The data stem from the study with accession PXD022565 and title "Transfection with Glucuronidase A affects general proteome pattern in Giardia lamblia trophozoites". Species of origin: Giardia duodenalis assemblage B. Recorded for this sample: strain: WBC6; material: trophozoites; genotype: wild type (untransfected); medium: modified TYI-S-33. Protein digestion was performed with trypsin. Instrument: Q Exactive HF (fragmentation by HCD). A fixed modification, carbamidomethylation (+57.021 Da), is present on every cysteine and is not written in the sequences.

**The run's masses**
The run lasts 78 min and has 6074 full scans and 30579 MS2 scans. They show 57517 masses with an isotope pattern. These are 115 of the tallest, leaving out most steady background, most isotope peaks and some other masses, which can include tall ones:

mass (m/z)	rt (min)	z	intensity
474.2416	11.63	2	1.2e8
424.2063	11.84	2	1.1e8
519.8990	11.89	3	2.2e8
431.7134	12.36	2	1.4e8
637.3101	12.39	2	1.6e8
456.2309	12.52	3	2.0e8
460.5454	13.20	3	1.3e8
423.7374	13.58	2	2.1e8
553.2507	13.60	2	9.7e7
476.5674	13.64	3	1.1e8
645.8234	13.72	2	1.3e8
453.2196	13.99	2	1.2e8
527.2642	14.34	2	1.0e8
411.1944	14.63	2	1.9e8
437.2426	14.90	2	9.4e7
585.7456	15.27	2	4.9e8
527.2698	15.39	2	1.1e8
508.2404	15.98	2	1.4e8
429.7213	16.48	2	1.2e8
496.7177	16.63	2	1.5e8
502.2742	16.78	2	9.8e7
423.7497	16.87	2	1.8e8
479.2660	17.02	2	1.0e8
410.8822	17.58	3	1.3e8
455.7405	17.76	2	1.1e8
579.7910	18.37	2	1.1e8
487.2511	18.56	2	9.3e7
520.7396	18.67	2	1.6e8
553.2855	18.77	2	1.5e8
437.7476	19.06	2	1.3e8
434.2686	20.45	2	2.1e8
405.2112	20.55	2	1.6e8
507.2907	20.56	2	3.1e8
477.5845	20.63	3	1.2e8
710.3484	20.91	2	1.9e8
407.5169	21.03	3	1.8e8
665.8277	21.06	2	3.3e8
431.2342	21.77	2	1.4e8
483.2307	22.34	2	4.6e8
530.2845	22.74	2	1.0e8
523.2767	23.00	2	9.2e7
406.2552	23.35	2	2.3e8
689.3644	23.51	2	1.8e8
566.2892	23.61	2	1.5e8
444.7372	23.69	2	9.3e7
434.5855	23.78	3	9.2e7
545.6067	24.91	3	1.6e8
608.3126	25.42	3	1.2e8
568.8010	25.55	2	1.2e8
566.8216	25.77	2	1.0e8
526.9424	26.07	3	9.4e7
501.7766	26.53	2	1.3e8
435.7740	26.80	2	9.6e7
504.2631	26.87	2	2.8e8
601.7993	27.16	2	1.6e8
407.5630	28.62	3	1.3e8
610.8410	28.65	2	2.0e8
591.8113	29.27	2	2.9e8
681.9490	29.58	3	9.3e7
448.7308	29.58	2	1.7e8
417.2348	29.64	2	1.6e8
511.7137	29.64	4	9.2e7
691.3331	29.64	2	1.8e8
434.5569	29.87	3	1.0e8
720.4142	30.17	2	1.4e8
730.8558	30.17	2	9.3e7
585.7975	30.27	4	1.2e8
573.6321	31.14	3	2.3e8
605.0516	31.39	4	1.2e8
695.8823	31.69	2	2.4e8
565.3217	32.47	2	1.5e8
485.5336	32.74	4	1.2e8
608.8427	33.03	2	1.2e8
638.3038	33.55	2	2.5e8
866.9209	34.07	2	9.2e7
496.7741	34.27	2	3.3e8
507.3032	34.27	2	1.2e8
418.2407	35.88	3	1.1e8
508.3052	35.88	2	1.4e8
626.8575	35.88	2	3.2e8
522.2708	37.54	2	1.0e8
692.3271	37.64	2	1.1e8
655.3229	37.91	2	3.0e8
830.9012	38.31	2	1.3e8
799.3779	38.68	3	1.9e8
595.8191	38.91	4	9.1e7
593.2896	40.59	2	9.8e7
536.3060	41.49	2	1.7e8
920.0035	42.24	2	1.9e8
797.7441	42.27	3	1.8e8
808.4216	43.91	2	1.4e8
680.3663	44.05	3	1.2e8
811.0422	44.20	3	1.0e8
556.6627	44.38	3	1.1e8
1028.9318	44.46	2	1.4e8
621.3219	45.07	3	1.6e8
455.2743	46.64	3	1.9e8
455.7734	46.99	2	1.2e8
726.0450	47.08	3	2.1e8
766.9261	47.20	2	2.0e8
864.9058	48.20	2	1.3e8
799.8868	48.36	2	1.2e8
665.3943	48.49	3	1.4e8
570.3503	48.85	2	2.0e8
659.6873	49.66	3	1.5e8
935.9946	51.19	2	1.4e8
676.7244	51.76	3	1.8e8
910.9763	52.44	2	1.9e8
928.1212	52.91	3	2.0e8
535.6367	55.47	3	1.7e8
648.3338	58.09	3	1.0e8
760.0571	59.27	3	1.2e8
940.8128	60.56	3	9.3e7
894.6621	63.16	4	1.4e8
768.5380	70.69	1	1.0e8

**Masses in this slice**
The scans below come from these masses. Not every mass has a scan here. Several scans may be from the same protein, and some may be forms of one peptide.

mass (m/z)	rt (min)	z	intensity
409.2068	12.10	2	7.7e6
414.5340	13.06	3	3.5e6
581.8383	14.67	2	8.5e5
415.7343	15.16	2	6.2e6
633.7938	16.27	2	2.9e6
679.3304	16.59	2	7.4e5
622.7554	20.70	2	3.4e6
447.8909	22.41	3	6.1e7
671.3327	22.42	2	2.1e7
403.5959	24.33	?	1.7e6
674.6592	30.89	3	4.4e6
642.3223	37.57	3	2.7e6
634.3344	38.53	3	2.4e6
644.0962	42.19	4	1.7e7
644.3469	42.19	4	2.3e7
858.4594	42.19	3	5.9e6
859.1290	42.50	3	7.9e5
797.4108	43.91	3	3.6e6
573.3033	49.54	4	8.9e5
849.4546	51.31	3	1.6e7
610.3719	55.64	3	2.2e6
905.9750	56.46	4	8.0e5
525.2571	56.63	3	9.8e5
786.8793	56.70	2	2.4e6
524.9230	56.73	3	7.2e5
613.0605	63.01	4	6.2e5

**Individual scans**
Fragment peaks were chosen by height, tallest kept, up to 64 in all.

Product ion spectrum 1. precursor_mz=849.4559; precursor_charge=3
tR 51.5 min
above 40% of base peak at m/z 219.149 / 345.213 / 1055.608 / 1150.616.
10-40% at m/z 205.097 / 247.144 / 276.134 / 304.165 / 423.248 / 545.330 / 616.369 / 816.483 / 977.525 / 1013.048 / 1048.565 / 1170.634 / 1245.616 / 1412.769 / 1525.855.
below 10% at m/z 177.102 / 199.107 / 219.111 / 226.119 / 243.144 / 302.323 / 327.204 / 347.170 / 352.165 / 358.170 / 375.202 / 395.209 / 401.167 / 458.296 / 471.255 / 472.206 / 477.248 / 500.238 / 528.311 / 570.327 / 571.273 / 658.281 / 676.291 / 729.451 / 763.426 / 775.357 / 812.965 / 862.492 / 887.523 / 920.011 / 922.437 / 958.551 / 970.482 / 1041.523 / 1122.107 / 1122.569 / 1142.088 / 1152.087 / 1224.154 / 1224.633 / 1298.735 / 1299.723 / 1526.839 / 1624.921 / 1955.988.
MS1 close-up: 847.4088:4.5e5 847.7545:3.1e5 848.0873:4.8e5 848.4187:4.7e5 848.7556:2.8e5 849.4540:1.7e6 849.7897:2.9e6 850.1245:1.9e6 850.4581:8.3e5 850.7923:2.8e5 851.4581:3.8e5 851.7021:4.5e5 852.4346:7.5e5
Leading candidate: VFGFAADDVVLNKDPAASLASLPTK - 99%
Explained peaks: [(177.102, "internal FG-CO"), (199.107, "internal PT"), (205.097, "internal FG"), (219.111, "internal FA"), (219.149, "a2"), (243.144, "internal NK"), (247.144, "b2"), (276.134, "internal GFA"), (304.165, "b3"), (327.204, "y3-H2O"), (345.213, "y3"), (347.170, "internal GFAA"), (352.165, "internal FGF"), (358.170, "internal NKD"), (401.167, "internal ADDV"), (458.296, "y4"), (471.255, "internal LNKD"), (528.311, "y11^2+"), (545.330, "y5"), (616.369, "y6"), (729.451, "y7"), (763.426, "y15^2+"), (812.965, "y16^2+"), (816.483, "y8"), (862.492, "y17^2+"), (887.523, "y9"), (920.011, "y18^2+"), (922.437, "b9"), (958.551, "y10"), (977.525, "y19^2+"), (1013.048, "y20^2+"), (1048.565, "y21^2+"), (1055.608, "y11"), (1122.107, "y22^2+"), (1142.088, "y23-NH3^2+"), (1150.616, "y23^2+"), (1170.634, "y12"), (1224.154, "y24^2+"), (1298.735, "y13"), (1412.769, "y14"), (1525.855, "y15"), (1624.921, "y16")]

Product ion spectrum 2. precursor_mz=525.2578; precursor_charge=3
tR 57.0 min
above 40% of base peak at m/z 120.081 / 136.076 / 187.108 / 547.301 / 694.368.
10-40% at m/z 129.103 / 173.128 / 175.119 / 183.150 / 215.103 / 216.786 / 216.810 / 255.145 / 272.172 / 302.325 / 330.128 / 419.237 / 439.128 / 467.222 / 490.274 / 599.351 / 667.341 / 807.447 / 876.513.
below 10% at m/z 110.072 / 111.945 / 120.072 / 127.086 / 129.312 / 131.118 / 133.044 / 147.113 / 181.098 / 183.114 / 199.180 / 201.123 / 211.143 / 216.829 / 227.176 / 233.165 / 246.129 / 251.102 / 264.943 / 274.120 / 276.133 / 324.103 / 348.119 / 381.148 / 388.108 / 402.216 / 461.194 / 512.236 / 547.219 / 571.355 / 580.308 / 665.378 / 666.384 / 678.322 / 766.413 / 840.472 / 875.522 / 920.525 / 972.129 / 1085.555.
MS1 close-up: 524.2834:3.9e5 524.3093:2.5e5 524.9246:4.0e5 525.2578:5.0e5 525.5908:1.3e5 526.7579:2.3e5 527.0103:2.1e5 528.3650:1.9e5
Leading candidate: DVDYCLLFGAFPR via the M+1 peak - 99%
Explained peaks: [(120.081, "imm. F"), (133.044, "imm. C(cam)"), (136.076, "imm. Y"), (175.119, "y1"), (187.108, "a2"), (199.180, "internal LL-CO"), (215.103, "b2"), (227.176, "internal LL"), (246.129, "internal CL-CO"), (255.145, "y2-NH3"), (272.172, "y2"), (274.120, "internal CL"), (276.133, "internal FGA"), (324.103, "internal YC"), (330.128, "b3"), (402.216, "y3-NH3"), (419.237, "y3"), (439.128, "internal DYC"), (490.274, "y4"), (547.301, "y5"), (694.368, "y6"), (807.447, "y7"), (920.525, "y8")]

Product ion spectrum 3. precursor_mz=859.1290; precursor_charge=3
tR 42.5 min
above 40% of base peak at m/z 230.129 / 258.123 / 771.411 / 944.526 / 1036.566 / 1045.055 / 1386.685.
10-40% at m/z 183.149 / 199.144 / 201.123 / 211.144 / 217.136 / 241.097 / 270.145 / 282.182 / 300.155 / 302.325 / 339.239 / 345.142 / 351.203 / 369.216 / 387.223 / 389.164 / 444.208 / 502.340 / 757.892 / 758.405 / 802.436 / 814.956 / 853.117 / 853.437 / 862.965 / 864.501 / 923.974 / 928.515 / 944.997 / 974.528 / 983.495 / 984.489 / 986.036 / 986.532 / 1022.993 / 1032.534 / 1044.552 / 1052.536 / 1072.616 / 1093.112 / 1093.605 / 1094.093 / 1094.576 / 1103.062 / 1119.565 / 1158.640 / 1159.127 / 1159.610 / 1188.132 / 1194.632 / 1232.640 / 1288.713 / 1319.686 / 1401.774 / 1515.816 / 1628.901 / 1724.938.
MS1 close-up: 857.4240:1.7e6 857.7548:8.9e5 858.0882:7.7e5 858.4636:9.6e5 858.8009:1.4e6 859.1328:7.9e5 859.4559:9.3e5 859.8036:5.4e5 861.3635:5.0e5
Leading candidate: WAMLTDQVINISEKPTTEQLKK via the M+2 peak - 99%
Explained peaks: [(230.129, "a2"), (258.123, "b2"), (300.155, "internal PTT"), (389.164, "b3"), (444.208, "internal TDQV"), (758.405, "y13^2+"), (814.956, "y14^2+"), (864.501, "y15^2+"), (928.515, "y16^2+"), (944.526, "y8"), (986.036, "y17^2+"), (986.532, "y17^2+ iso1"), (1036.566, "y18^2+"), (1072.616, "y9"), (1093.112, "y19^2+"), (1093.605, "y19^2+ iso1"), (1158.640, "y20^2+"), (1288.713, "y11"), (1401.774, "y12"), (1515.816, "y13"), (1628.901, "y14")]

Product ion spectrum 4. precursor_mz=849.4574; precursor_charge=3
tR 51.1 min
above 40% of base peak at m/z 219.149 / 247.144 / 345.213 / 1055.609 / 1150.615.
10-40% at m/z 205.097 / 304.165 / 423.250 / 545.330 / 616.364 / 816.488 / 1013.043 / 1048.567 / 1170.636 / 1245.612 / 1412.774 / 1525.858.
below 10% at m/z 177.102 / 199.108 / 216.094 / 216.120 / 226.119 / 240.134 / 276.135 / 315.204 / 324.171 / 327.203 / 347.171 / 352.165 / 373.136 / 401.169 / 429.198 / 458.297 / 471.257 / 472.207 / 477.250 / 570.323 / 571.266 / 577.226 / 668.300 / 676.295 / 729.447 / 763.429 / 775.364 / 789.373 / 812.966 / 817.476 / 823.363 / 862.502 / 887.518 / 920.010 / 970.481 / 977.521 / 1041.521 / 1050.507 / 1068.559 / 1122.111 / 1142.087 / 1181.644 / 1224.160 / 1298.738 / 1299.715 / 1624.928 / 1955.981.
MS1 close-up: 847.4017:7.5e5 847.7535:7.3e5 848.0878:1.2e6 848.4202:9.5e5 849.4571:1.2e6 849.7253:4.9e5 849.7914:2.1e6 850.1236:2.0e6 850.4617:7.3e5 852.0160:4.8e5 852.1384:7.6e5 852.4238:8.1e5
The same precursor as scan 1 and at about the same time. The peaks in common include that scan's y17^2+, y18^2+, y19^2+, y20^2+, y21^2+, y22^2+, y23^2+ and y24^2+.
Leading candidate: VFGFAADDVVLNKDPAASLASLPTK - 99%
Explained peaks: [(177.102, "internal FG-CO"), (199.108, "internal PT"), (205.097, "internal FG"), (219.149, "a2"), (240.134, "internal PAA"), (247.144, "b2"), (276.135, "internal GFA"), (304.165, "b3"), (327.203, "y3-H2O"), (345.213, "y3"), (347.171, "internal GFAA"), (352.165, "internal FGF"), (373.136, "internal AADD"), (401.169, "internal ADDV"), (429.198, "internal DDVV"), (458.297, "y4"), (471.257, "internal LNKD"), (545.330, "y5"), (616.364, "y6"), (729.447, "y7"), (763.429, "y15^2+"), (812.966, "y16^2+"), (816.488, "y8"), (823.363, "b8"), (862.502, "y17^2+"), (887.518, "y9"), (920.010, "y18^2+"), (977.521, "y19^2+"), (1013.043, "y20^2+"), (1048.567, "y21^2+"), (1055.609, "y11"), (1122.111, "y22^2+"), (1142.087, "y23-NH3^2+"), (1150.615, "y23^2+"), (1170.636, "y12"), (1224.160, "y24^2+"), (1298.738, "y13"), (1412.774, "y14"), (1525.858, "y15"), (1624.928, "y16")]

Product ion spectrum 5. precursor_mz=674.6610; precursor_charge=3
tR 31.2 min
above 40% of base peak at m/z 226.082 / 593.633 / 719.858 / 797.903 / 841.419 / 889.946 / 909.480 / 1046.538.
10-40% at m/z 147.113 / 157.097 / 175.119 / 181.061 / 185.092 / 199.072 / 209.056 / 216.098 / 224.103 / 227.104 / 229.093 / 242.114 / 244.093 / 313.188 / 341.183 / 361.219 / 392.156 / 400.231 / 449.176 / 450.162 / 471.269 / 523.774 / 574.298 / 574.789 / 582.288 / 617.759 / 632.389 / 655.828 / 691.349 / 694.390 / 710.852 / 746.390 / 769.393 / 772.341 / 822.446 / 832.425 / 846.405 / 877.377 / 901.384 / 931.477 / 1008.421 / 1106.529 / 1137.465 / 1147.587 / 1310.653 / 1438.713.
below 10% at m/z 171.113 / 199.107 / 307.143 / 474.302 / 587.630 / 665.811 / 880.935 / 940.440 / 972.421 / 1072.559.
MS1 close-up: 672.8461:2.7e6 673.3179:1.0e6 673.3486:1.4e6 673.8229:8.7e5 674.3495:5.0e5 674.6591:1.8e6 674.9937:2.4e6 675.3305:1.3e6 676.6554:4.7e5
Leading candidate: ENPSGVGAYTHSQGYLSVR - 99%
Explained peaks: [(157.097, "internal GV"), (175.119, "y1"), (185.092, "internal PS"), (216.098, "a2"), (224.103, "internal PSG-H2O"), (226.082, "b2-H2O"), (242.114, "internal PSG"), (244.093, "b2"), (341.183, "internal PSGV"), (361.219, "y3"), (474.302, "y4"), (523.774, "y9^2+"), (574.298, "y10^2+"), (593.633, "y17^3+"), (655.828, "y11^2+"), (691.349, "y12^2+"), (694.390, "y6"), (710.852, "y13-H2O^2+"), (719.858, "y13^2+"), (769.393, "y14^2+"), (797.903, "y15^2+"), (822.446, "y7"), (841.419, "y16^2+"), (880.935, "y17-H2O^2+"), (889.946, "y17^2+"), (909.480, "y8"), (1046.538, "y9"), (1147.587, "y10"), (1310.653, "y11"), (1438.713, "y13")]

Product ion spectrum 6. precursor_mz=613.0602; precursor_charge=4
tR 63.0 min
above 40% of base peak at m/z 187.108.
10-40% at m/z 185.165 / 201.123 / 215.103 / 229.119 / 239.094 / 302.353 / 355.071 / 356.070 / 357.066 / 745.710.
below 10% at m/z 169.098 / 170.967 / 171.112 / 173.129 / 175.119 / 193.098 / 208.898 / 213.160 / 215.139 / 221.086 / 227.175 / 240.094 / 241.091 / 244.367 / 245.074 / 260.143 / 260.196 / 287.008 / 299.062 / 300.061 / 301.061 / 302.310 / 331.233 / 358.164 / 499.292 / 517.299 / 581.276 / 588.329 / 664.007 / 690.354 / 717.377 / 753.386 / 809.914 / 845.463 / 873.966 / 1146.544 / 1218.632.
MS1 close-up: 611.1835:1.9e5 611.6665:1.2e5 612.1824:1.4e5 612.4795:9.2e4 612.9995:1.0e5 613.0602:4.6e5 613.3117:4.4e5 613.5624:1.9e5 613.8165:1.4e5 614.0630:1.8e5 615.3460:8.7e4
Leading candidate: DVLDEMKLSEAELMKEAADALK - 99%
Explained peaks: [(173.129, "internal LS-CO"), (185.165, "internal VL-CO"), (187.108, "a2"), (201.123, "internal LS"), (213.160, "internal VL"), (215.103, "b2"), (229.119, "internal LD"), (245.074, "internal DE"), (260.143, "internal MK"), (260.196, "y2"), (331.233, "y3"), (499.292, "y5-H2O"), (517.299, "y5"), (588.329, "y6"), (717.377, "y7"), (745.710, "y20^3+"), (753.386, "y14^2+"), (809.914, "y15^2+"), (845.463, "y8"), (873.966, "y16^2+"), (1218.632, "y11")]

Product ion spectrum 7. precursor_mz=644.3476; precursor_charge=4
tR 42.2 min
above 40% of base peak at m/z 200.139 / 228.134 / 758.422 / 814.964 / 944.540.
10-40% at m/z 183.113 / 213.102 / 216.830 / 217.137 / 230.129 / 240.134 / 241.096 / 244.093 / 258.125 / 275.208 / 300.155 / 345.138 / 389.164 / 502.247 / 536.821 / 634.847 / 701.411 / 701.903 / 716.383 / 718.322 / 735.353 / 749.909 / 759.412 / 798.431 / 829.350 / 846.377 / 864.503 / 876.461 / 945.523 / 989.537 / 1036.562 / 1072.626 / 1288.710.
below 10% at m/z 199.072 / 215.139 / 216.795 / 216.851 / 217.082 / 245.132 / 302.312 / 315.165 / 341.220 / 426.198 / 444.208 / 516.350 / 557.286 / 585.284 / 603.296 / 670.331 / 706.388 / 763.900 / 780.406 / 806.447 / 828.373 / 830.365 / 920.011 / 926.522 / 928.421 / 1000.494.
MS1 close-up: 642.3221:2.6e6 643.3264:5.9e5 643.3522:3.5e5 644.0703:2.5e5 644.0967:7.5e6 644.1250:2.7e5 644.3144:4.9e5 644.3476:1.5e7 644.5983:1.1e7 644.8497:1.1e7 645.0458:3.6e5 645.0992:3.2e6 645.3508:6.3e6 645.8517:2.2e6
Leading candidate: WAMLTDQVINISEKPTTEQLKK via the M+1 peak - 99%
Explained peaks: [(199.072, "internal TD-H2O"), (200.139, "internal QV-CO"), (215.139, "internal LT"), (217.082, "internal TD"), (217.137, "internal ML-CO"), (228.134, "internal QV"), (230.129, "a2"), (244.093, "internal DQ"), (245.132, "internal ML"), (258.125, "b2"), (275.208, "y2"), (300.155, "internal PTT"), (315.165, "internal NIS"), (341.220, "internal QVI"), (345.138, "internal TDQ"), (389.164, "b3"), (444.208, "internal TDQV"), (502.247, "b4"), (516.350, "y4"), (536.821, "y9^2+"), (585.284, "b5-H2O"), (603.296, "b5"), (718.322, "b6"), (749.909, "y13-NH3^2+"), (758.422, "y13^2+"), (806.447, "y14-NH3^2+"), (814.964, "y14^2+"), (828.373, "b7-H2O"), (829.350, "b7-NH3"), (846.377, "b7"), (864.503, "y15^2+"), (920.011, "y16-NH3^2+"), (926.522, "y8-H2O"), (928.421, "b8-NH3"), (944.540, "y8"), (1036.562, "y18^2+"), (1072.626, "y9"), (1288.710, "y11")]

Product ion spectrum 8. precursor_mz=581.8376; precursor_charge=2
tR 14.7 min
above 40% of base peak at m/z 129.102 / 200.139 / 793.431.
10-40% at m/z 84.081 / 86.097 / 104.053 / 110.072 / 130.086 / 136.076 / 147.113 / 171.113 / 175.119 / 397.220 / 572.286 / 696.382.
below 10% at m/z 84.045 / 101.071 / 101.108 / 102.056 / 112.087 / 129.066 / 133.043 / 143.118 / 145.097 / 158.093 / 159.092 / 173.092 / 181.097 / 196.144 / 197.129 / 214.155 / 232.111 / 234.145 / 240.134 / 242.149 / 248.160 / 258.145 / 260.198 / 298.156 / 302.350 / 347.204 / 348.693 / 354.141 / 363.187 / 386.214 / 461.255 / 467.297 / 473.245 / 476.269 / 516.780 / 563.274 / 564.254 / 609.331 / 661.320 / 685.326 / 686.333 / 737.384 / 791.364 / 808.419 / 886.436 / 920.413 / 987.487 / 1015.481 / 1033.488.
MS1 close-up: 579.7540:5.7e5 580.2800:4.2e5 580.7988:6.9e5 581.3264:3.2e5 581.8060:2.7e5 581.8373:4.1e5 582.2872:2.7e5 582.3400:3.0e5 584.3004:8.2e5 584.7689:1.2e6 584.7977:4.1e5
Leading candidate: AVAKPPAAAPGGR - 99%
Explained peaks: [(84.081, "imm. K-NH3"), (101.108, "imm. K"), (112.087, "imm. R-NH3"), (143.118, "a2"), (158.093, "y1-NH3"), (171.113, "b2"), (175.119, "y1"), (214.155, "a3"), (240.134, "internal PAA"), (242.149, "b3"), (348.693, "y8^2+"), (386.214, "y4"), (397.220, "y9^2+"), (467.297, "b5"), (696.382, "y8"), (793.431, "y9")]

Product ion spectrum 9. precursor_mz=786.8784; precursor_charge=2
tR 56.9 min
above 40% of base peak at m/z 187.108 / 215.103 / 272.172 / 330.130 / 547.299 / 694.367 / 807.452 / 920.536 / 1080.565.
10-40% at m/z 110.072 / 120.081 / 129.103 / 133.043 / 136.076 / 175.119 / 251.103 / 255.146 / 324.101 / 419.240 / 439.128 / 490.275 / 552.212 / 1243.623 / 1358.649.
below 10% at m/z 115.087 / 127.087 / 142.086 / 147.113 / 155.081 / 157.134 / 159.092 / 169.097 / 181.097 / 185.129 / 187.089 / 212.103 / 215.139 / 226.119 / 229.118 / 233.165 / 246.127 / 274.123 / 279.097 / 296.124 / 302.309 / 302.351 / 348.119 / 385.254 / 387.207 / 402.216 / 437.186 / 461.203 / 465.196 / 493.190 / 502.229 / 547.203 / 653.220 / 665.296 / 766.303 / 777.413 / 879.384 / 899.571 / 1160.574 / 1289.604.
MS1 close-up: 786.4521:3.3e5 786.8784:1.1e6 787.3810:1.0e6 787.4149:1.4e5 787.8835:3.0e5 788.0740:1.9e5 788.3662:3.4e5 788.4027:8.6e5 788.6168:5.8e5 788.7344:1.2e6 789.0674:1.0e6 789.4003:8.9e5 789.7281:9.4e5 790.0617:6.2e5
Leading candidate: DVDYCLLFGAFPR - 99%
Explained peaks: [(120.081, "imm. F"), (133.043, "imm. C(cam)"), (136.076, "imm. Y"), (175.119, "y1"), (187.108, "a2"), (215.103, "b2"), (246.127, "internal CL-CO"), (251.103, "internal DY-CO"), (255.146, "y2-NH3"), (272.172, "y2"), (274.123, "internal CL"), (279.097, "internal DY"), (324.101, "internal YC"), (330.130, "b3"), (387.207, "internal CLL"), (402.216, "y3-NH3"), (419.240, "y3"), (437.186, "internal YCL"), (439.128, "internal DYC"), (465.196, "a4"), (490.275, "y4"), (493.190, "b4"), (547.299, "y5"), (552.212, "internal DYCL"), (653.220, "b5"), (694.367, "y6"), (766.303, "b6"), (807.452, "y7"), (879.384, "b7"), (920.536, "y8"), (1080.565, "y9"), (1243.623, "y10"), (1358.649, "y11")]

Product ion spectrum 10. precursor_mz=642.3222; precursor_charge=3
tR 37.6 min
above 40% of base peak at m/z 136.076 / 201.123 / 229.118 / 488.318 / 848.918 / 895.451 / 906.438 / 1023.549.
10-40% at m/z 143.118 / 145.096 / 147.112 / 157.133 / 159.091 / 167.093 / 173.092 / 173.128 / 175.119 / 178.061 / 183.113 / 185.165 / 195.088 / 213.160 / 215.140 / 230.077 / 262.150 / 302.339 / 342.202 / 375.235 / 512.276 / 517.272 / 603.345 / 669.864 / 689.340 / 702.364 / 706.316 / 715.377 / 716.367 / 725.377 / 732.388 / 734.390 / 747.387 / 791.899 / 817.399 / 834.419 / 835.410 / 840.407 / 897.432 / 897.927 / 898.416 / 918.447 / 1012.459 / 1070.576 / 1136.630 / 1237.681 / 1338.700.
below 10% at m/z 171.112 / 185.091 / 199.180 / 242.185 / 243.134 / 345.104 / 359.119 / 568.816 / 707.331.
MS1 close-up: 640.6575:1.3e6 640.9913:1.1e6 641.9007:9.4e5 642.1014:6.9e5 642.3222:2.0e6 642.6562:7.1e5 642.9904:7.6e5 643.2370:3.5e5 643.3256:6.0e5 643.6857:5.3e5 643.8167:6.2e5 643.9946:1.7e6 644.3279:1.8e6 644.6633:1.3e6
Leading candidate: LDNDETTLKYEDLISR - 99%
Explained peaks: [(136.076, "imm. Y"), (175.119, "y1"), (201.123, "a2"), (215.140, "internal TL"), (229.118, "b2"), (230.077, "internal DN"), (242.185, "internal LK"), (262.150, "y2"), (342.202, "internal DLI"), (345.104, "internal DND"), (359.119, "internal NDE"), (375.235, "y3"), (488.318, "y4"), (512.276, "y8^2+"), (568.816, "y9^2+"), (603.345, "y5"), (669.864, "y11^2+"), (725.377, "y12-H2O^2+"), (732.388, "y6"), (734.390, "y12^2+"), (791.899, "y13^2+"), (840.407, "y14-NH3^2+"), (848.918, "y14^2+"), (895.451, "y7"), (897.432, "y15-H2O^2+"), (897.927, "y15-NH3^2+"), (906.438, "y15^2+"), (1023.549, "y8"), (1136.630, "y9"), (1237.681, "y10")]

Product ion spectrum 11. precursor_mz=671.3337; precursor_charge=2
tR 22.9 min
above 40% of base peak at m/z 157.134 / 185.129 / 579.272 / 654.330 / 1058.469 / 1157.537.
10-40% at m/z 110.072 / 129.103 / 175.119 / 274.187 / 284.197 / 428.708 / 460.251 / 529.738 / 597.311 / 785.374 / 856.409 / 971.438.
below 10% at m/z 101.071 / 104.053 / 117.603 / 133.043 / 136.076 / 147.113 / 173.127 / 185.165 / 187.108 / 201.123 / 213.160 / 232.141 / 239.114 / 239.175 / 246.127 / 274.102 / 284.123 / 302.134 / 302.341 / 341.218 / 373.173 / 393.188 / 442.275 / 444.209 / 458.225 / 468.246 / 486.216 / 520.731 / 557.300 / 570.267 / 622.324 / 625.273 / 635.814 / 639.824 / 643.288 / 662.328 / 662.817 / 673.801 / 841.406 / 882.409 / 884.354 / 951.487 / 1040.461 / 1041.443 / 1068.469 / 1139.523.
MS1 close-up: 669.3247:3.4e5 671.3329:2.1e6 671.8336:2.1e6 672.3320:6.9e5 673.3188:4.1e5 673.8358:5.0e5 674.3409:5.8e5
Leading candidate: AIVSDAMGHGEVR - 99%
Explained peaks: [(104.053, "imm. M"), (110.072, "imm. H"), (157.134, "a2"), (175.119, "y1"), (185.129, "b2"), (185.165, "internal IV-CO"), (187.108, "internal VS"), (213.160, "internal IV"), (274.102, "internal SDA"), (274.187, "y2"), (284.123, "internal VSD-H2O"), (284.197, "b3"), (302.134, "internal VSD"), (373.173, "internal VSDA"), (393.188, "y7^2+"), (428.708, "y8^2+"), (460.251, "y4"), (468.246, "b5-H2O"), (520.731, "y10-H2O^2+"), (529.738, "y10^2+"), (570.267, "y11-H2O^2+"), (579.272, "y11^2+"), (597.311, "y5"), (635.814, "y12^2+"), (654.330, "y6"), (662.328, "parent-H2O^2+"), (662.817, "parent-NH3^2+"), (785.374, "y7"), (856.409, "y8"), (882.409, "b9"), (971.438, "y9"), (1040.461, "y10-H2O"), (1041.443, "y10-NH3"), (1058.469, "y10"), (1068.469, "b11"), (1139.523, "y11-H2O"), (1157.537, "y11")]

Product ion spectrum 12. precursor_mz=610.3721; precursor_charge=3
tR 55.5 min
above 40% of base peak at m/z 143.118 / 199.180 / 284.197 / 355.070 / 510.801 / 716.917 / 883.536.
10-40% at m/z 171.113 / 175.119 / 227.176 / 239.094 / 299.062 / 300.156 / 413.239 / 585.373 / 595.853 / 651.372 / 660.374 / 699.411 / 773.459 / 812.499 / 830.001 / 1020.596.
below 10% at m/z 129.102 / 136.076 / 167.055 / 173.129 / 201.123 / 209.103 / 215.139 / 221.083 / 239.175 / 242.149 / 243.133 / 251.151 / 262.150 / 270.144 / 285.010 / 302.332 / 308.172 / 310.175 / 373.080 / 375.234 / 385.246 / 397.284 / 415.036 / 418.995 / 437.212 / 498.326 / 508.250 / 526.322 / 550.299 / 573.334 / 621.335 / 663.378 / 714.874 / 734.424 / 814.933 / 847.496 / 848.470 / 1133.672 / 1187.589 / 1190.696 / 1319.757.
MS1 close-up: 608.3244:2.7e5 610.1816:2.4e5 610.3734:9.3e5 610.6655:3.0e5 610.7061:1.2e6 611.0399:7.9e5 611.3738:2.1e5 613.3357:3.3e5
Leading candidate: GIIIIEGIHALNPLLSR - 99%
Explained peaks: [(143.118, "a2"), (171.113, "b2"), (173.129, "internal LS-CO"), (175.119, "y1"), (199.180, "internal II-CO"), (201.123, "internal LS"), (209.103, "internal HA"), (215.139, "internal IE-CO"), (227.176, "internal II"), (243.133, "internal IE"), (251.151, "internal IH"), (262.150, "y2"), (284.197, "b3"), (300.156, "internal IEG"), (308.172, "internal GIH"), (375.234, "y3"), (397.284, "b4"), (413.239, "internal IIEG"), (437.212, "internal EGIH"), (510.801, "y9^2+"), (585.373, "y5"), (595.853, "y11^2+"), (651.372, "y12-H2O^2+"), (660.374, "y12^2+"), (699.411, "y6"), (716.917, "y13^2+"), (773.459, "y14^2+"), (812.499, "y7"), (830.001, "y15^2+"), (883.536, "y8"), (1020.596, "y9"), (1133.672, "y10"), (1190.696, "y11")]

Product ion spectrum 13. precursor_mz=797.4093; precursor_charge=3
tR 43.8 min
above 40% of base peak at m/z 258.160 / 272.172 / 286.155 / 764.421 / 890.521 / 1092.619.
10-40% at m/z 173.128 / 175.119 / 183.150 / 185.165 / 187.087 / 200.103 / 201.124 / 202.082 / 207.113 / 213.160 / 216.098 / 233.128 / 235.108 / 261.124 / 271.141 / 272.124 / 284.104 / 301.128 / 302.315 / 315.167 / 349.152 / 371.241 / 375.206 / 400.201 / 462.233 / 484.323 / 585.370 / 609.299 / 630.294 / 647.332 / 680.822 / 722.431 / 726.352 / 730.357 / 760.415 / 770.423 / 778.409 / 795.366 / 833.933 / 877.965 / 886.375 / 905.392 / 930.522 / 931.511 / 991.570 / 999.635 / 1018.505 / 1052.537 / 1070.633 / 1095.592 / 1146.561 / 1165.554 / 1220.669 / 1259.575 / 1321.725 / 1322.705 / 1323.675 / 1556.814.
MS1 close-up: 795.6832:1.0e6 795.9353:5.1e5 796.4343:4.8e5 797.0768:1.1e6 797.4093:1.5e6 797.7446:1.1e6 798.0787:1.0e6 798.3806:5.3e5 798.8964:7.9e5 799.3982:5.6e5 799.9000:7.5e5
Leading candidate: VWNSFAQSFTQTTPAHTIVPR via the M+2 peak - 95%
Explained peaks: [(175.119, "y1"), (258.160, "a2"), (272.172, "y2"), (286.155, "b2"), (349.152, "internal NSF"), (371.241, "y3"), (400.201, "b3"), (484.323, "y4"), (585.370, "y5"), (722.431, "y6"), (778.409, "y14^2+"), (833.933, "y15-NH3^2+"), (877.965, "y16^2+"), (890.521, "y8"), (991.570, "y9"), (1092.619, "y10"), (1220.669, "y11"), (1321.725, "y12")]

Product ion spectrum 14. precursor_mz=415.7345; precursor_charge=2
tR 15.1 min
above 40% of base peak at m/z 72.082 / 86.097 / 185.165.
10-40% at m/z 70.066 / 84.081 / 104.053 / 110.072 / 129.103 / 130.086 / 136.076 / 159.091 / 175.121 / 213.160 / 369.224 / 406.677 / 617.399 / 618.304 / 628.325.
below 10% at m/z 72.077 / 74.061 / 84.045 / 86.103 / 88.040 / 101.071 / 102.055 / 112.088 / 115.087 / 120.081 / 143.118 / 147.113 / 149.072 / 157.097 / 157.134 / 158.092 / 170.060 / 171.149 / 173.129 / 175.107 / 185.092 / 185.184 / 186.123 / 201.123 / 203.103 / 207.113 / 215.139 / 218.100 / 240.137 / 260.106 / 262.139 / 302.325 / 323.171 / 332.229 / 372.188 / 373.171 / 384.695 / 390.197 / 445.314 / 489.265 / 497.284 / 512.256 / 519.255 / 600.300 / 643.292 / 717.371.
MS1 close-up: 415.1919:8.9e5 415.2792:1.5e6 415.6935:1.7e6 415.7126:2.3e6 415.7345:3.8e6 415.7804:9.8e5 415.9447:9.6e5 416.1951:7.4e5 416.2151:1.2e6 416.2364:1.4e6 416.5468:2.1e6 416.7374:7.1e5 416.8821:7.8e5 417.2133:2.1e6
Leading candidate: LVEVQDK - 99%
Explained peaks: [(72.082, "imm. V"), (84.045, "imm. E-H2O"), (84.081, "imm. K-NH3"), (86.097, "imm. L/I"), (88.040, "imm. D"), (101.071, "imm. Q"), (102.055, "imm. E"), (129.103, "y1-H2O"), (130.086, "y1-NH3"), (147.113, "y1"), (185.165, "a2"), (213.160, "b2"), (262.139, "y2"), (372.188, "y3-H2O"), (373.171, "y3-NH3"), (390.197, "y3"), (489.265, "y4"), (600.300, "y5-H2O"), (618.304, "y5"), (717.371, "y6")]

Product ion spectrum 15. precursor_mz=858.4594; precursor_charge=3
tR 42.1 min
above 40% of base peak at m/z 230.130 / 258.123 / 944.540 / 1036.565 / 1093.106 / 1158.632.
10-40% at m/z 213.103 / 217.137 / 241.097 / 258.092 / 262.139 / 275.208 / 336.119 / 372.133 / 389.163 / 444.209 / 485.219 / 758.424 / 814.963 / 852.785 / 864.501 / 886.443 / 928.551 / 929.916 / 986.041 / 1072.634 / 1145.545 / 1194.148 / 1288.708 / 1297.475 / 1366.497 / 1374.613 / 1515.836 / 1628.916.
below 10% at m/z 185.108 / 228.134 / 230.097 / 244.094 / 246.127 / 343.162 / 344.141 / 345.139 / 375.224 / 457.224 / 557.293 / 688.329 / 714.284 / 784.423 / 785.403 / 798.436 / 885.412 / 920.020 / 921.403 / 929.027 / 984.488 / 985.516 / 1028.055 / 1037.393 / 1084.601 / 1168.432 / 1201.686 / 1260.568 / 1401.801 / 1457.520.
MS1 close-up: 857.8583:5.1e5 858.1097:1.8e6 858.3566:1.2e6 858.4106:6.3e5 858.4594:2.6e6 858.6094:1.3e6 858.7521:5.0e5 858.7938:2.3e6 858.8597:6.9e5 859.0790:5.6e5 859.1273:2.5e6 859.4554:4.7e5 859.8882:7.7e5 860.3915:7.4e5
Leading candidate: WAMLTDQVINISEKPTTEQLKK - 99%
Explained peaks: [(228.134, "internal QV"), (230.130, "a2"), (244.094, "internal DQ"), (258.123, "b2"), (275.208, "y2"), (343.162, "internal DQV"), (345.139, "internal TDQ"), (389.163, "b3"), (444.209, "internal TDQV"), (758.424, "y13^2+"), (814.963, "y14^2+"), (852.785, "parent-NH3^3+"), (864.501, "y15^2+"), (920.020, "y16-NH3^2+"), (944.540, "y8"), (986.041, "y17^2+"), (1028.055, "y18-NH3^2+"), (1036.565, "y18^2+"), (1072.634, "y9"), (1084.601, "y19-NH3^2+"), (1093.106, "y19^2+"), (1158.632, "y20^2+"), (1194.148, "y21^2+"), (1201.686, "y10"), (1288.708, "y11"), (1401.801, "y12"), (1515.836, "y13"), (1628.916, "y14")]

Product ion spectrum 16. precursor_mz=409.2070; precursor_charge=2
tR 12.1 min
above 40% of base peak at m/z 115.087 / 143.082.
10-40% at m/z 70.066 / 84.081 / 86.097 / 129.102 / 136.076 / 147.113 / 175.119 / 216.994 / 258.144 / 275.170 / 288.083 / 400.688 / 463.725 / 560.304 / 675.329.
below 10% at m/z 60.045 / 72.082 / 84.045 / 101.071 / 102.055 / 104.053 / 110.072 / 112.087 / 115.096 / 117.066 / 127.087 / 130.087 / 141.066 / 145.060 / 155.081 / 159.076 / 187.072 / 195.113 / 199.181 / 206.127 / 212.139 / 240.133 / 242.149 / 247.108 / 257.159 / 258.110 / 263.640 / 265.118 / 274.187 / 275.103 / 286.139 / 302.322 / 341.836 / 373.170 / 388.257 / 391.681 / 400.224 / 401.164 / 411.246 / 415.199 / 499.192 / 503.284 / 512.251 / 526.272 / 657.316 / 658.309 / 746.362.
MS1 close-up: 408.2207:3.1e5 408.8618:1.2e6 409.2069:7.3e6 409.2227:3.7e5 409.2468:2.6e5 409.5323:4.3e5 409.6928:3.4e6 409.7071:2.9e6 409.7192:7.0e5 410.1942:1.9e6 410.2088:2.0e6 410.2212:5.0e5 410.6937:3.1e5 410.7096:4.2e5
Leading candidate: AADGDLQK - 99%
Explained peaks: [(84.045, "imm. Q-NH3"), (84.081, "imm. K-NH3"), (86.097, "imm. L/I"), (101.071, "imm. Q"), (115.087, "a2"), (129.102, "y1-H2O"), (130.087, "y1-NH3"), (143.082, "b2"), (147.113, "y1"), (159.076, "internal AD-CO"), (187.072, "internal AD"), (242.149, "internal LQ"), (257.159, "y2-H2O"), (258.110, "b3"), (258.144, "y2-NH3"), (275.170, "y2"), (286.139, "internal GDL"), (288.083, "internal DGD"), (388.257, "y3"), (400.688, "parent-NH3^2+"), (401.164, "internal DGDL"), (503.284, "y4"), (560.304, "y5"), (657.316, "y6-H2O"), (658.309, "y6-NH3"), (675.329, "y6"), (746.362, "y7")]

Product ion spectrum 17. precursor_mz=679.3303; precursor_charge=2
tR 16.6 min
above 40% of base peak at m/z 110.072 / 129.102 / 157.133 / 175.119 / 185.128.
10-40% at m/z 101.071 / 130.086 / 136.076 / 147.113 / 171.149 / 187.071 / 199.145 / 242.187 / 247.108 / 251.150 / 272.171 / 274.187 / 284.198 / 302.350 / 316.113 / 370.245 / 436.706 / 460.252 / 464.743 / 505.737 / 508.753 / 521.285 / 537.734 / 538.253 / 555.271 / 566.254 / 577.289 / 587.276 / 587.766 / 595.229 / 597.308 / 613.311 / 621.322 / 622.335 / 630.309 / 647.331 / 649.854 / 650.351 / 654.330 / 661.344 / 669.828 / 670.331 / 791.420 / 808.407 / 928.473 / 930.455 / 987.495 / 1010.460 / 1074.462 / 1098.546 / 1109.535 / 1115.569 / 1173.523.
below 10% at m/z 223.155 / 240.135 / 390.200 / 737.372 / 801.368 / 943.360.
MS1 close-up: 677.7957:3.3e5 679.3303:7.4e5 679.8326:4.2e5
Against scan 11, this peptide measures about 15.99 Da heavier. The peaks in common include scan 11's b2, b3, y1, y2, y4, y5 and y6. Moved by the same mass, divided by the ion's charge: scan 11's y7 to 801.368, y8^2+ to 436.706, y10 to 1074.462, y10^2+ to 537.734, y11 to 1173.523.
Leading candidate: AIVSDAM(ox)GHGEVR - 99%
Explained peaks: [(110.072, "imm. H"), (157.133, "a2"), (175.119, "y1"), (185.128, "b2"), (274.187, "y2"), (284.198, "b3"), (436.706, "y8^2+"), (460.252, "y4"), (505.737, "y10-CH4SO^2+"), (537.734, "y10^2+"), (555.271, "y11-CH4SO^2+"), (587.276, "y11^2+"), (597.308, "y5"), (647.331, "parent-CH4SO^2+"), (654.330, "y6"), (670.331, "parent-H2O^2+"), (737.372, "y7-CH4SO"), (801.368, "y7"), (808.407, "y8-CH4SO"), (1010.460, "y10-CH4SO"), (1074.462, "y10"), (1109.535, "y11-CH4SO"), (1173.523, "y11")]
Looks chimeric with: DAELHITGGCKR/2 at m/z 678.84, with b2 187.071, b3 316.113, b5 566.254, y5 577.289, y7 791.420, y8 928.473

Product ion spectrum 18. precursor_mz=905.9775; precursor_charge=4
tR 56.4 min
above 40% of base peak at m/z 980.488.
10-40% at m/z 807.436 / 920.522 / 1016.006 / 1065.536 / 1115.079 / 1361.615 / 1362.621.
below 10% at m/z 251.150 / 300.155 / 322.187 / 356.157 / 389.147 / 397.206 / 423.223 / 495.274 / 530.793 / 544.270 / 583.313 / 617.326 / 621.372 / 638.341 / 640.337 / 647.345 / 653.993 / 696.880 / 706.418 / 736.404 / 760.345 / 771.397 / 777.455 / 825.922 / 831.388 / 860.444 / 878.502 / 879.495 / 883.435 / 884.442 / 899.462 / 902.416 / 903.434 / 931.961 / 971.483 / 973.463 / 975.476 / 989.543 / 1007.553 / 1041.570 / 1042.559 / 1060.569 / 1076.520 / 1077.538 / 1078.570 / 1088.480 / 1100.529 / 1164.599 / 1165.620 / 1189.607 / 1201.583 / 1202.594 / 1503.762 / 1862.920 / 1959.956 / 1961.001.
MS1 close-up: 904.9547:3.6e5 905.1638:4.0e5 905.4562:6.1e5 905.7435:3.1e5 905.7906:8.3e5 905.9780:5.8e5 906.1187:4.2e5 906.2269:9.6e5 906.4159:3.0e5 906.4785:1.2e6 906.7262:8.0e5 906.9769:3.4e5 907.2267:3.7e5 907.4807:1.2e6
Leading candidate: LHASVIDAISASQVVVAPPDFSNLLTDKDAELER - 99%
Explained peaks: [(251.150, "b2"), (300.155, "internal IDA"), (322.187, "b3"), (397.206, "y10^3+"), (495.274, "b10-H2O^2+"), (530.793, "b11-H2O^2+"), (583.313, "b12^2+"), (617.326, "y5"), (621.372, "b6"), (638.341, "b13-H2O^2+"), (647.345, "b13^2+"), (653.993, "y17^3+"), (696.880, "b14^2+"), (736.404, "b7"), (807.436, "b8"), (825.922, "y14^2+"), (860.444, "y7"), (883.435, "y15^2+"), (920.522, "b9"), (931.961, "y16^2+"), (971.483, "y17-H2O^2+"), (975.476, "y8"), (980.488, "y17^2+"), (989.543, "b10-H2O"), (1007.553, "b10"), (1016.006, "y18^2+"), (1060.569, "b11-H2O"), (1065.536, "y19^2+"), (1076.520, "y9"), (1115.079, "y20^2+"), (1164.599, "y21^2+"), (1165.620, "b12"), (1189.607, "y10"), (1503.762, "y13"), (1862.920, "y16"), (1959.956, "y17")]

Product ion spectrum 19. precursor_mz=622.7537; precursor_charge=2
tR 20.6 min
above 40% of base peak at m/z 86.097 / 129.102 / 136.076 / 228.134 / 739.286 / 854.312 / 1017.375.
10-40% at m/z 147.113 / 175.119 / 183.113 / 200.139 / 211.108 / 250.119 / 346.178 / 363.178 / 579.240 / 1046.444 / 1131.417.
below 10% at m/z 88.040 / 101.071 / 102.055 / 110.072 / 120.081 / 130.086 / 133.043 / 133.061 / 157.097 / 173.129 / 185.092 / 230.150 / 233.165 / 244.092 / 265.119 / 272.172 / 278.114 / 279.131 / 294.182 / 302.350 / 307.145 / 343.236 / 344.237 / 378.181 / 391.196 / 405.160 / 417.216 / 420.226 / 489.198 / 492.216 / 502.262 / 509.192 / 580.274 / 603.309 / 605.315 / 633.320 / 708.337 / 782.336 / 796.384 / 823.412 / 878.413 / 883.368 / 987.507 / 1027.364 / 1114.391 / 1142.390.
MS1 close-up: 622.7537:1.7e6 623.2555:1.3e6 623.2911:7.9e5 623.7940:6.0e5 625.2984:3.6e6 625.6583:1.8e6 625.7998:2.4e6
Leading candidate: LNYDCSEGMR - 99%
Explained peaks: [(86.097, "imm. L/I"), (88.040, "imm. D"), (102.055, "imm. E"), (133.043, "imm. C(cam)"), (136.076, "imm. Y"), (175.119, "y1"), (200.139, "a2"), (211.108, "b2-NH3"), (228.134, "b2"), (250.119, "internal NY-CO"), (278.114, "internal NY"), (363.178, "y3"), (391.196, "b3"), (489.198, "b4-NH3"), (509.192, "y8^2+"), (739.286, "y6"), (854.312, "y7"), (1017.375, "y8"), (1114.391, "y9-NH3"), (1131.417, "y9")]
Looks chimeric with: KSSSSGVSGTPSSLTTEPR/3 at m/z 622.32, with y2 272.172, y4 502.262, y5 603.309, b7 633.320, y9 987.507

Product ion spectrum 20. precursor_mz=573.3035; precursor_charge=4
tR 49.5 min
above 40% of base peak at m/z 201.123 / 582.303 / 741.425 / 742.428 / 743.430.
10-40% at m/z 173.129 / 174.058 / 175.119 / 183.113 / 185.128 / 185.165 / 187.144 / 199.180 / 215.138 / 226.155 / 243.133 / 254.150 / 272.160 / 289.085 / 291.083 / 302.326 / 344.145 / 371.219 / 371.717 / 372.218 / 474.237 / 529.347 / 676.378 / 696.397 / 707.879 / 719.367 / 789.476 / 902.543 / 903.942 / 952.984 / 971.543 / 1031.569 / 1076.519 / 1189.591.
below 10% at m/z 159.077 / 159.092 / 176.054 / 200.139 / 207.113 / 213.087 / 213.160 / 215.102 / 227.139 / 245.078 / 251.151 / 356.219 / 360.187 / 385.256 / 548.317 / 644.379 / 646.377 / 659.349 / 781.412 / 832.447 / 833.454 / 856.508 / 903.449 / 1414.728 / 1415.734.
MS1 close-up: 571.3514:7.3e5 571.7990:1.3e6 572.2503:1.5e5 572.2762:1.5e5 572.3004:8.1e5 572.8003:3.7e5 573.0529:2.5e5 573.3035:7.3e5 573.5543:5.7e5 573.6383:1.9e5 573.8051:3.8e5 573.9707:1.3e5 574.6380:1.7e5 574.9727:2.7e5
Leading candidate: ISAIVDEFPKIDEIHPFYR via the M+1 peak - 99%
Explained peaks: [(173.129, "a2"), (175.119, "y1"), (183.113, "b2-H2O"), (201.123, "b2"), (243.133, "y3^2+"), (254.150, "b3-H2O"), (272.160, "b3"), (344.145, "internal VDE"), (360.187, "y5^2+"), (582.303, "y4"), (659.349, "y10^2+"), (696.397, "internal PKIDEI"), (707.879, "y11^2+"), (719.367, "y5"), (781.412, "y12^2+"), (832.447, "y6"), (833.454, "y6 iso1"), (903.449, "y14^2+"), (952.984, "y15^2+"), (1076.519, "y8"), (1189.591, "y9"), (1414.728, "y11"), (1415.734, "y11 iso1")]

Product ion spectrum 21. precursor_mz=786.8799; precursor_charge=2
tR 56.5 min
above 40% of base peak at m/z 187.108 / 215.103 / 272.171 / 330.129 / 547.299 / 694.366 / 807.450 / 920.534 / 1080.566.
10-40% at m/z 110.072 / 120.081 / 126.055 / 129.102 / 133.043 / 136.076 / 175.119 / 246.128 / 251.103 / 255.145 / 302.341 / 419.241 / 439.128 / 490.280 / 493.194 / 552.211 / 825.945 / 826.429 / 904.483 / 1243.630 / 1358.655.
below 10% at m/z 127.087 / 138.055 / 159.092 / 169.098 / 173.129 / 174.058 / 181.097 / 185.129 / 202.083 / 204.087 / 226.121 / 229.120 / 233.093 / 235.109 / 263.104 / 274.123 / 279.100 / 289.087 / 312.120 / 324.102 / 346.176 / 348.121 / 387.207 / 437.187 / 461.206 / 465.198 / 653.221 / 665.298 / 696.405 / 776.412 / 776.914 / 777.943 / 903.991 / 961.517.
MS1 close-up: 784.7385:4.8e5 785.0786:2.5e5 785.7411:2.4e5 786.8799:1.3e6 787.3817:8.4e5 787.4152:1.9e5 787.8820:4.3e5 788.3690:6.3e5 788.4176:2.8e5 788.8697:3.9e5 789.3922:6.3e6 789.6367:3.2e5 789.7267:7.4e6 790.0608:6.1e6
The same precursor as scan 9 and at about the same time. Recurring here: scan 9's y4, y5, y6, y7, y8, y9, y10 and y11.
Leading candidate: DVDYCLLFGAFPR - 99%
Explained peaks: [(120.081, "imm. F"), (133.043, "imm. C(cam)"), (136.076, "imm. Y"), (175.119, "y1"), (187.108, "a2"), (215.103, "b2"), (246.128, "internal CL-CO"), (251.103, "internal DY-CO"), (255.145, "y2-NH3"), (272.171, "y2"), (274.123, "internal CL"), (279.100, "internal DY"), (312.120, "b3-H2O"), (324.102, "internal YC"), (330.129, "b3"), (387.207, "internal CLL"), (419.241, "y3"), (437.187, "internal YCL"), (439.128, "internal DYC"), (465.198, "a4"), (490.280, "y4"), (493.194, "b4"), (547.299, "y5"), (552.211, "internal DYCL"), (653.221, "b5"), (694.366, "y6"), (807.450, "y7"), (920.534, "y8"), (1080.566, "y9"), (1243.630, "y10"), (1358.655, "y11")]

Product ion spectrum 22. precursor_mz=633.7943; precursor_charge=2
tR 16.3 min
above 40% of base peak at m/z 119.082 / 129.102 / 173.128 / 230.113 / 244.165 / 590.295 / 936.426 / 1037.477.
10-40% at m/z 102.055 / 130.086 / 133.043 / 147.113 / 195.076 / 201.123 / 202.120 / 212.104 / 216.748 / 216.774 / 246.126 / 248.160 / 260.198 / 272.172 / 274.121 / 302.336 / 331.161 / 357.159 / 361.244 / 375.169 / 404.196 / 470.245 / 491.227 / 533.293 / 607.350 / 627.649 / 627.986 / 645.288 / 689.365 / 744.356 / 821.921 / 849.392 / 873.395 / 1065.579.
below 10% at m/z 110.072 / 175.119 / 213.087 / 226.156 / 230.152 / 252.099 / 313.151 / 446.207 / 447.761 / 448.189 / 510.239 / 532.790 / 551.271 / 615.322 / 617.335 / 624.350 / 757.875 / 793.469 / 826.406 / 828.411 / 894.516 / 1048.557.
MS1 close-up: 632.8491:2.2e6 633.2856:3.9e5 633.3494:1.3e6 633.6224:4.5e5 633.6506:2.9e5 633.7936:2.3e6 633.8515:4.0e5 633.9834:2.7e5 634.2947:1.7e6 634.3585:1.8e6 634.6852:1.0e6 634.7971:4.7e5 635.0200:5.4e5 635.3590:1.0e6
Leading candidate: TQTSCVVSCPK - 99%
Explained peaks: [(129.102, "y1-H2O"), (130.086, "y1-NH3"), (133.043, "imm. C(cam)"), (147.113, "y1"), (202.120, "a2"), (212.104, "b2-H2O"), (213.087, "b2-NH3"), (226.156, "y2-H2O"), (230.113, "b2"), (244.165, "y2"), (313.151, "b3-H2O"), (331.161, "b3"), (404.196, "y3"), (446.207, "internal SCVV"), (448.189, "internal TSCV"), (491.227, "y4"), (510.239, "y9-H2O^2+"), (590.295, "y5"), (689.365, "y6"), (849.392, "y7"), (936.426, "y8"), (1037.477, "y9")]

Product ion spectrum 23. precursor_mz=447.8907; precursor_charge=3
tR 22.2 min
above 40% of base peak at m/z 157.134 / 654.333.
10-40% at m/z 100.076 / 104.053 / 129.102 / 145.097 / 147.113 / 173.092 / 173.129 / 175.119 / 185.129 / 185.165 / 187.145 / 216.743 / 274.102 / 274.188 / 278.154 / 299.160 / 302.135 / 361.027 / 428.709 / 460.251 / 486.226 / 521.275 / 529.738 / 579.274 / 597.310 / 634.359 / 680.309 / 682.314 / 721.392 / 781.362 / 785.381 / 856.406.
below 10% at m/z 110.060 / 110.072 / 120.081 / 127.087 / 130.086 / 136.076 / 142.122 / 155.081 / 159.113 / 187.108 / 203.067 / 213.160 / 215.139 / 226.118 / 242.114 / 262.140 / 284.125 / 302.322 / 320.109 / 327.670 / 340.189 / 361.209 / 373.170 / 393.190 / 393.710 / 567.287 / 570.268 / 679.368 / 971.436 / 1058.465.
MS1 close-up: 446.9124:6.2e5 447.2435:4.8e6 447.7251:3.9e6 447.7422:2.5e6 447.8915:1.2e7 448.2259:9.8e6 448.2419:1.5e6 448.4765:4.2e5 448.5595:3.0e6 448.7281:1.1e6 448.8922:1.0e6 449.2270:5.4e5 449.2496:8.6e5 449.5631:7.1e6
The same neutral mass as scan 11, at another charge. Shared peaks include that scan's y7, y7^2+, y8, y8^2+, y9, y10, y10^2+ and y11^2+.
Leading candidate: AIVSDAMGHGEVR - 99%
Explained peaks: [(104.053, "imm. M"), (110.072, "imm. H"), (157.134, "a2"), (159.113, "internal VS-CO"), (175.119, "y1"), (185.129, "b2"), (185.165, "internal IV-CO"), (187.108, "internal VS"), (203.067, "internal SD"), (213.160, "internal IV"), (274.102, "internal SDA"), (274.188, "y2"), (284.125, "internal VSD-H2O"), (299.160, "y5^2+"), (302.135, "internal VSD"), (327.670, "y6^2+"), (373.170, "internal VSDA"), (393.190, "y7^2+"), (428.709, "y8^2+"), (460.251, "y4"), (486.226, "y9^2+"), (529.738, "y10^2+"), (570.268, "y11-H2O^2+"), (579.274, "y11^2+"), (597.310, "y5"), (654.333, "y6"), (785.381, "y7"), (856.406, "y8"), (971.436, "y9"), (1058.465, "y10")]

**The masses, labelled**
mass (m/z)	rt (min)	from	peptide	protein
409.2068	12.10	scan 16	AADGDLQK	-
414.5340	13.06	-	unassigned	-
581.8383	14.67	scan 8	AVAKPPAAAPGGR	-
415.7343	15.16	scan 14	LVEVQDK	-
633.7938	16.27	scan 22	TQTSCVVSCPK	-
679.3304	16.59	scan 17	AIVSDAM(ox)GHGEVR	-
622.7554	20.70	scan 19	LNYDCSEGMR	-
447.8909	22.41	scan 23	AIVSDAMGHGEVR	-
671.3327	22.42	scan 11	AIVSDAMGHGEVR	-
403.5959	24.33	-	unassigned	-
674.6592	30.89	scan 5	ENPSGVGAYTHSQGYLSVR	-
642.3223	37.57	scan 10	LDNDETTLKYEDLISR	-
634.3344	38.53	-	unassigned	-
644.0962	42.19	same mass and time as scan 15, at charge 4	WAMLTDQVINISEKPTTEQLKK	-
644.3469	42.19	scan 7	WAMLTDQVINISEKPTTEQLKK via the M+1 peak	-
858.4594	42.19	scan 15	WAMLTDQVINISEKPTTEQLKK	-
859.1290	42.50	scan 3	WAMLTDQVINISEKPTTEQLKK via the M+2 peak	-
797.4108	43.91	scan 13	VWNSFAQSFTQTTPAHTIVPR via the M+2 peak	-
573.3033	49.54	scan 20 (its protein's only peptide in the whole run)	ISAIVDEFPKIDEIHPFYR via the M+1 peak	Nucleolar GTP-binding protein 1 (A0A132NRS7) (rests on one peptide)
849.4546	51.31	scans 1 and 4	VFGFAADDVVLNKDPAASLASLPTK	-
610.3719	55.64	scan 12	GIIIIEGIHALNPLLSR	-
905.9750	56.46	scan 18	LHASVIDAISASQVVVAPPDFSNLLTDKDAELER	-
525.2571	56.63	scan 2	DVDYCLLFGAFPR via the M+1 peak	-
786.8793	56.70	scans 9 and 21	DVDYCLLFGAFPR	-
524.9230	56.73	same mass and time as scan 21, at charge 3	DVDYCLLFGAFPR	-
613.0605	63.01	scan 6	DVLDEMKLSEAELMKEAADALK	-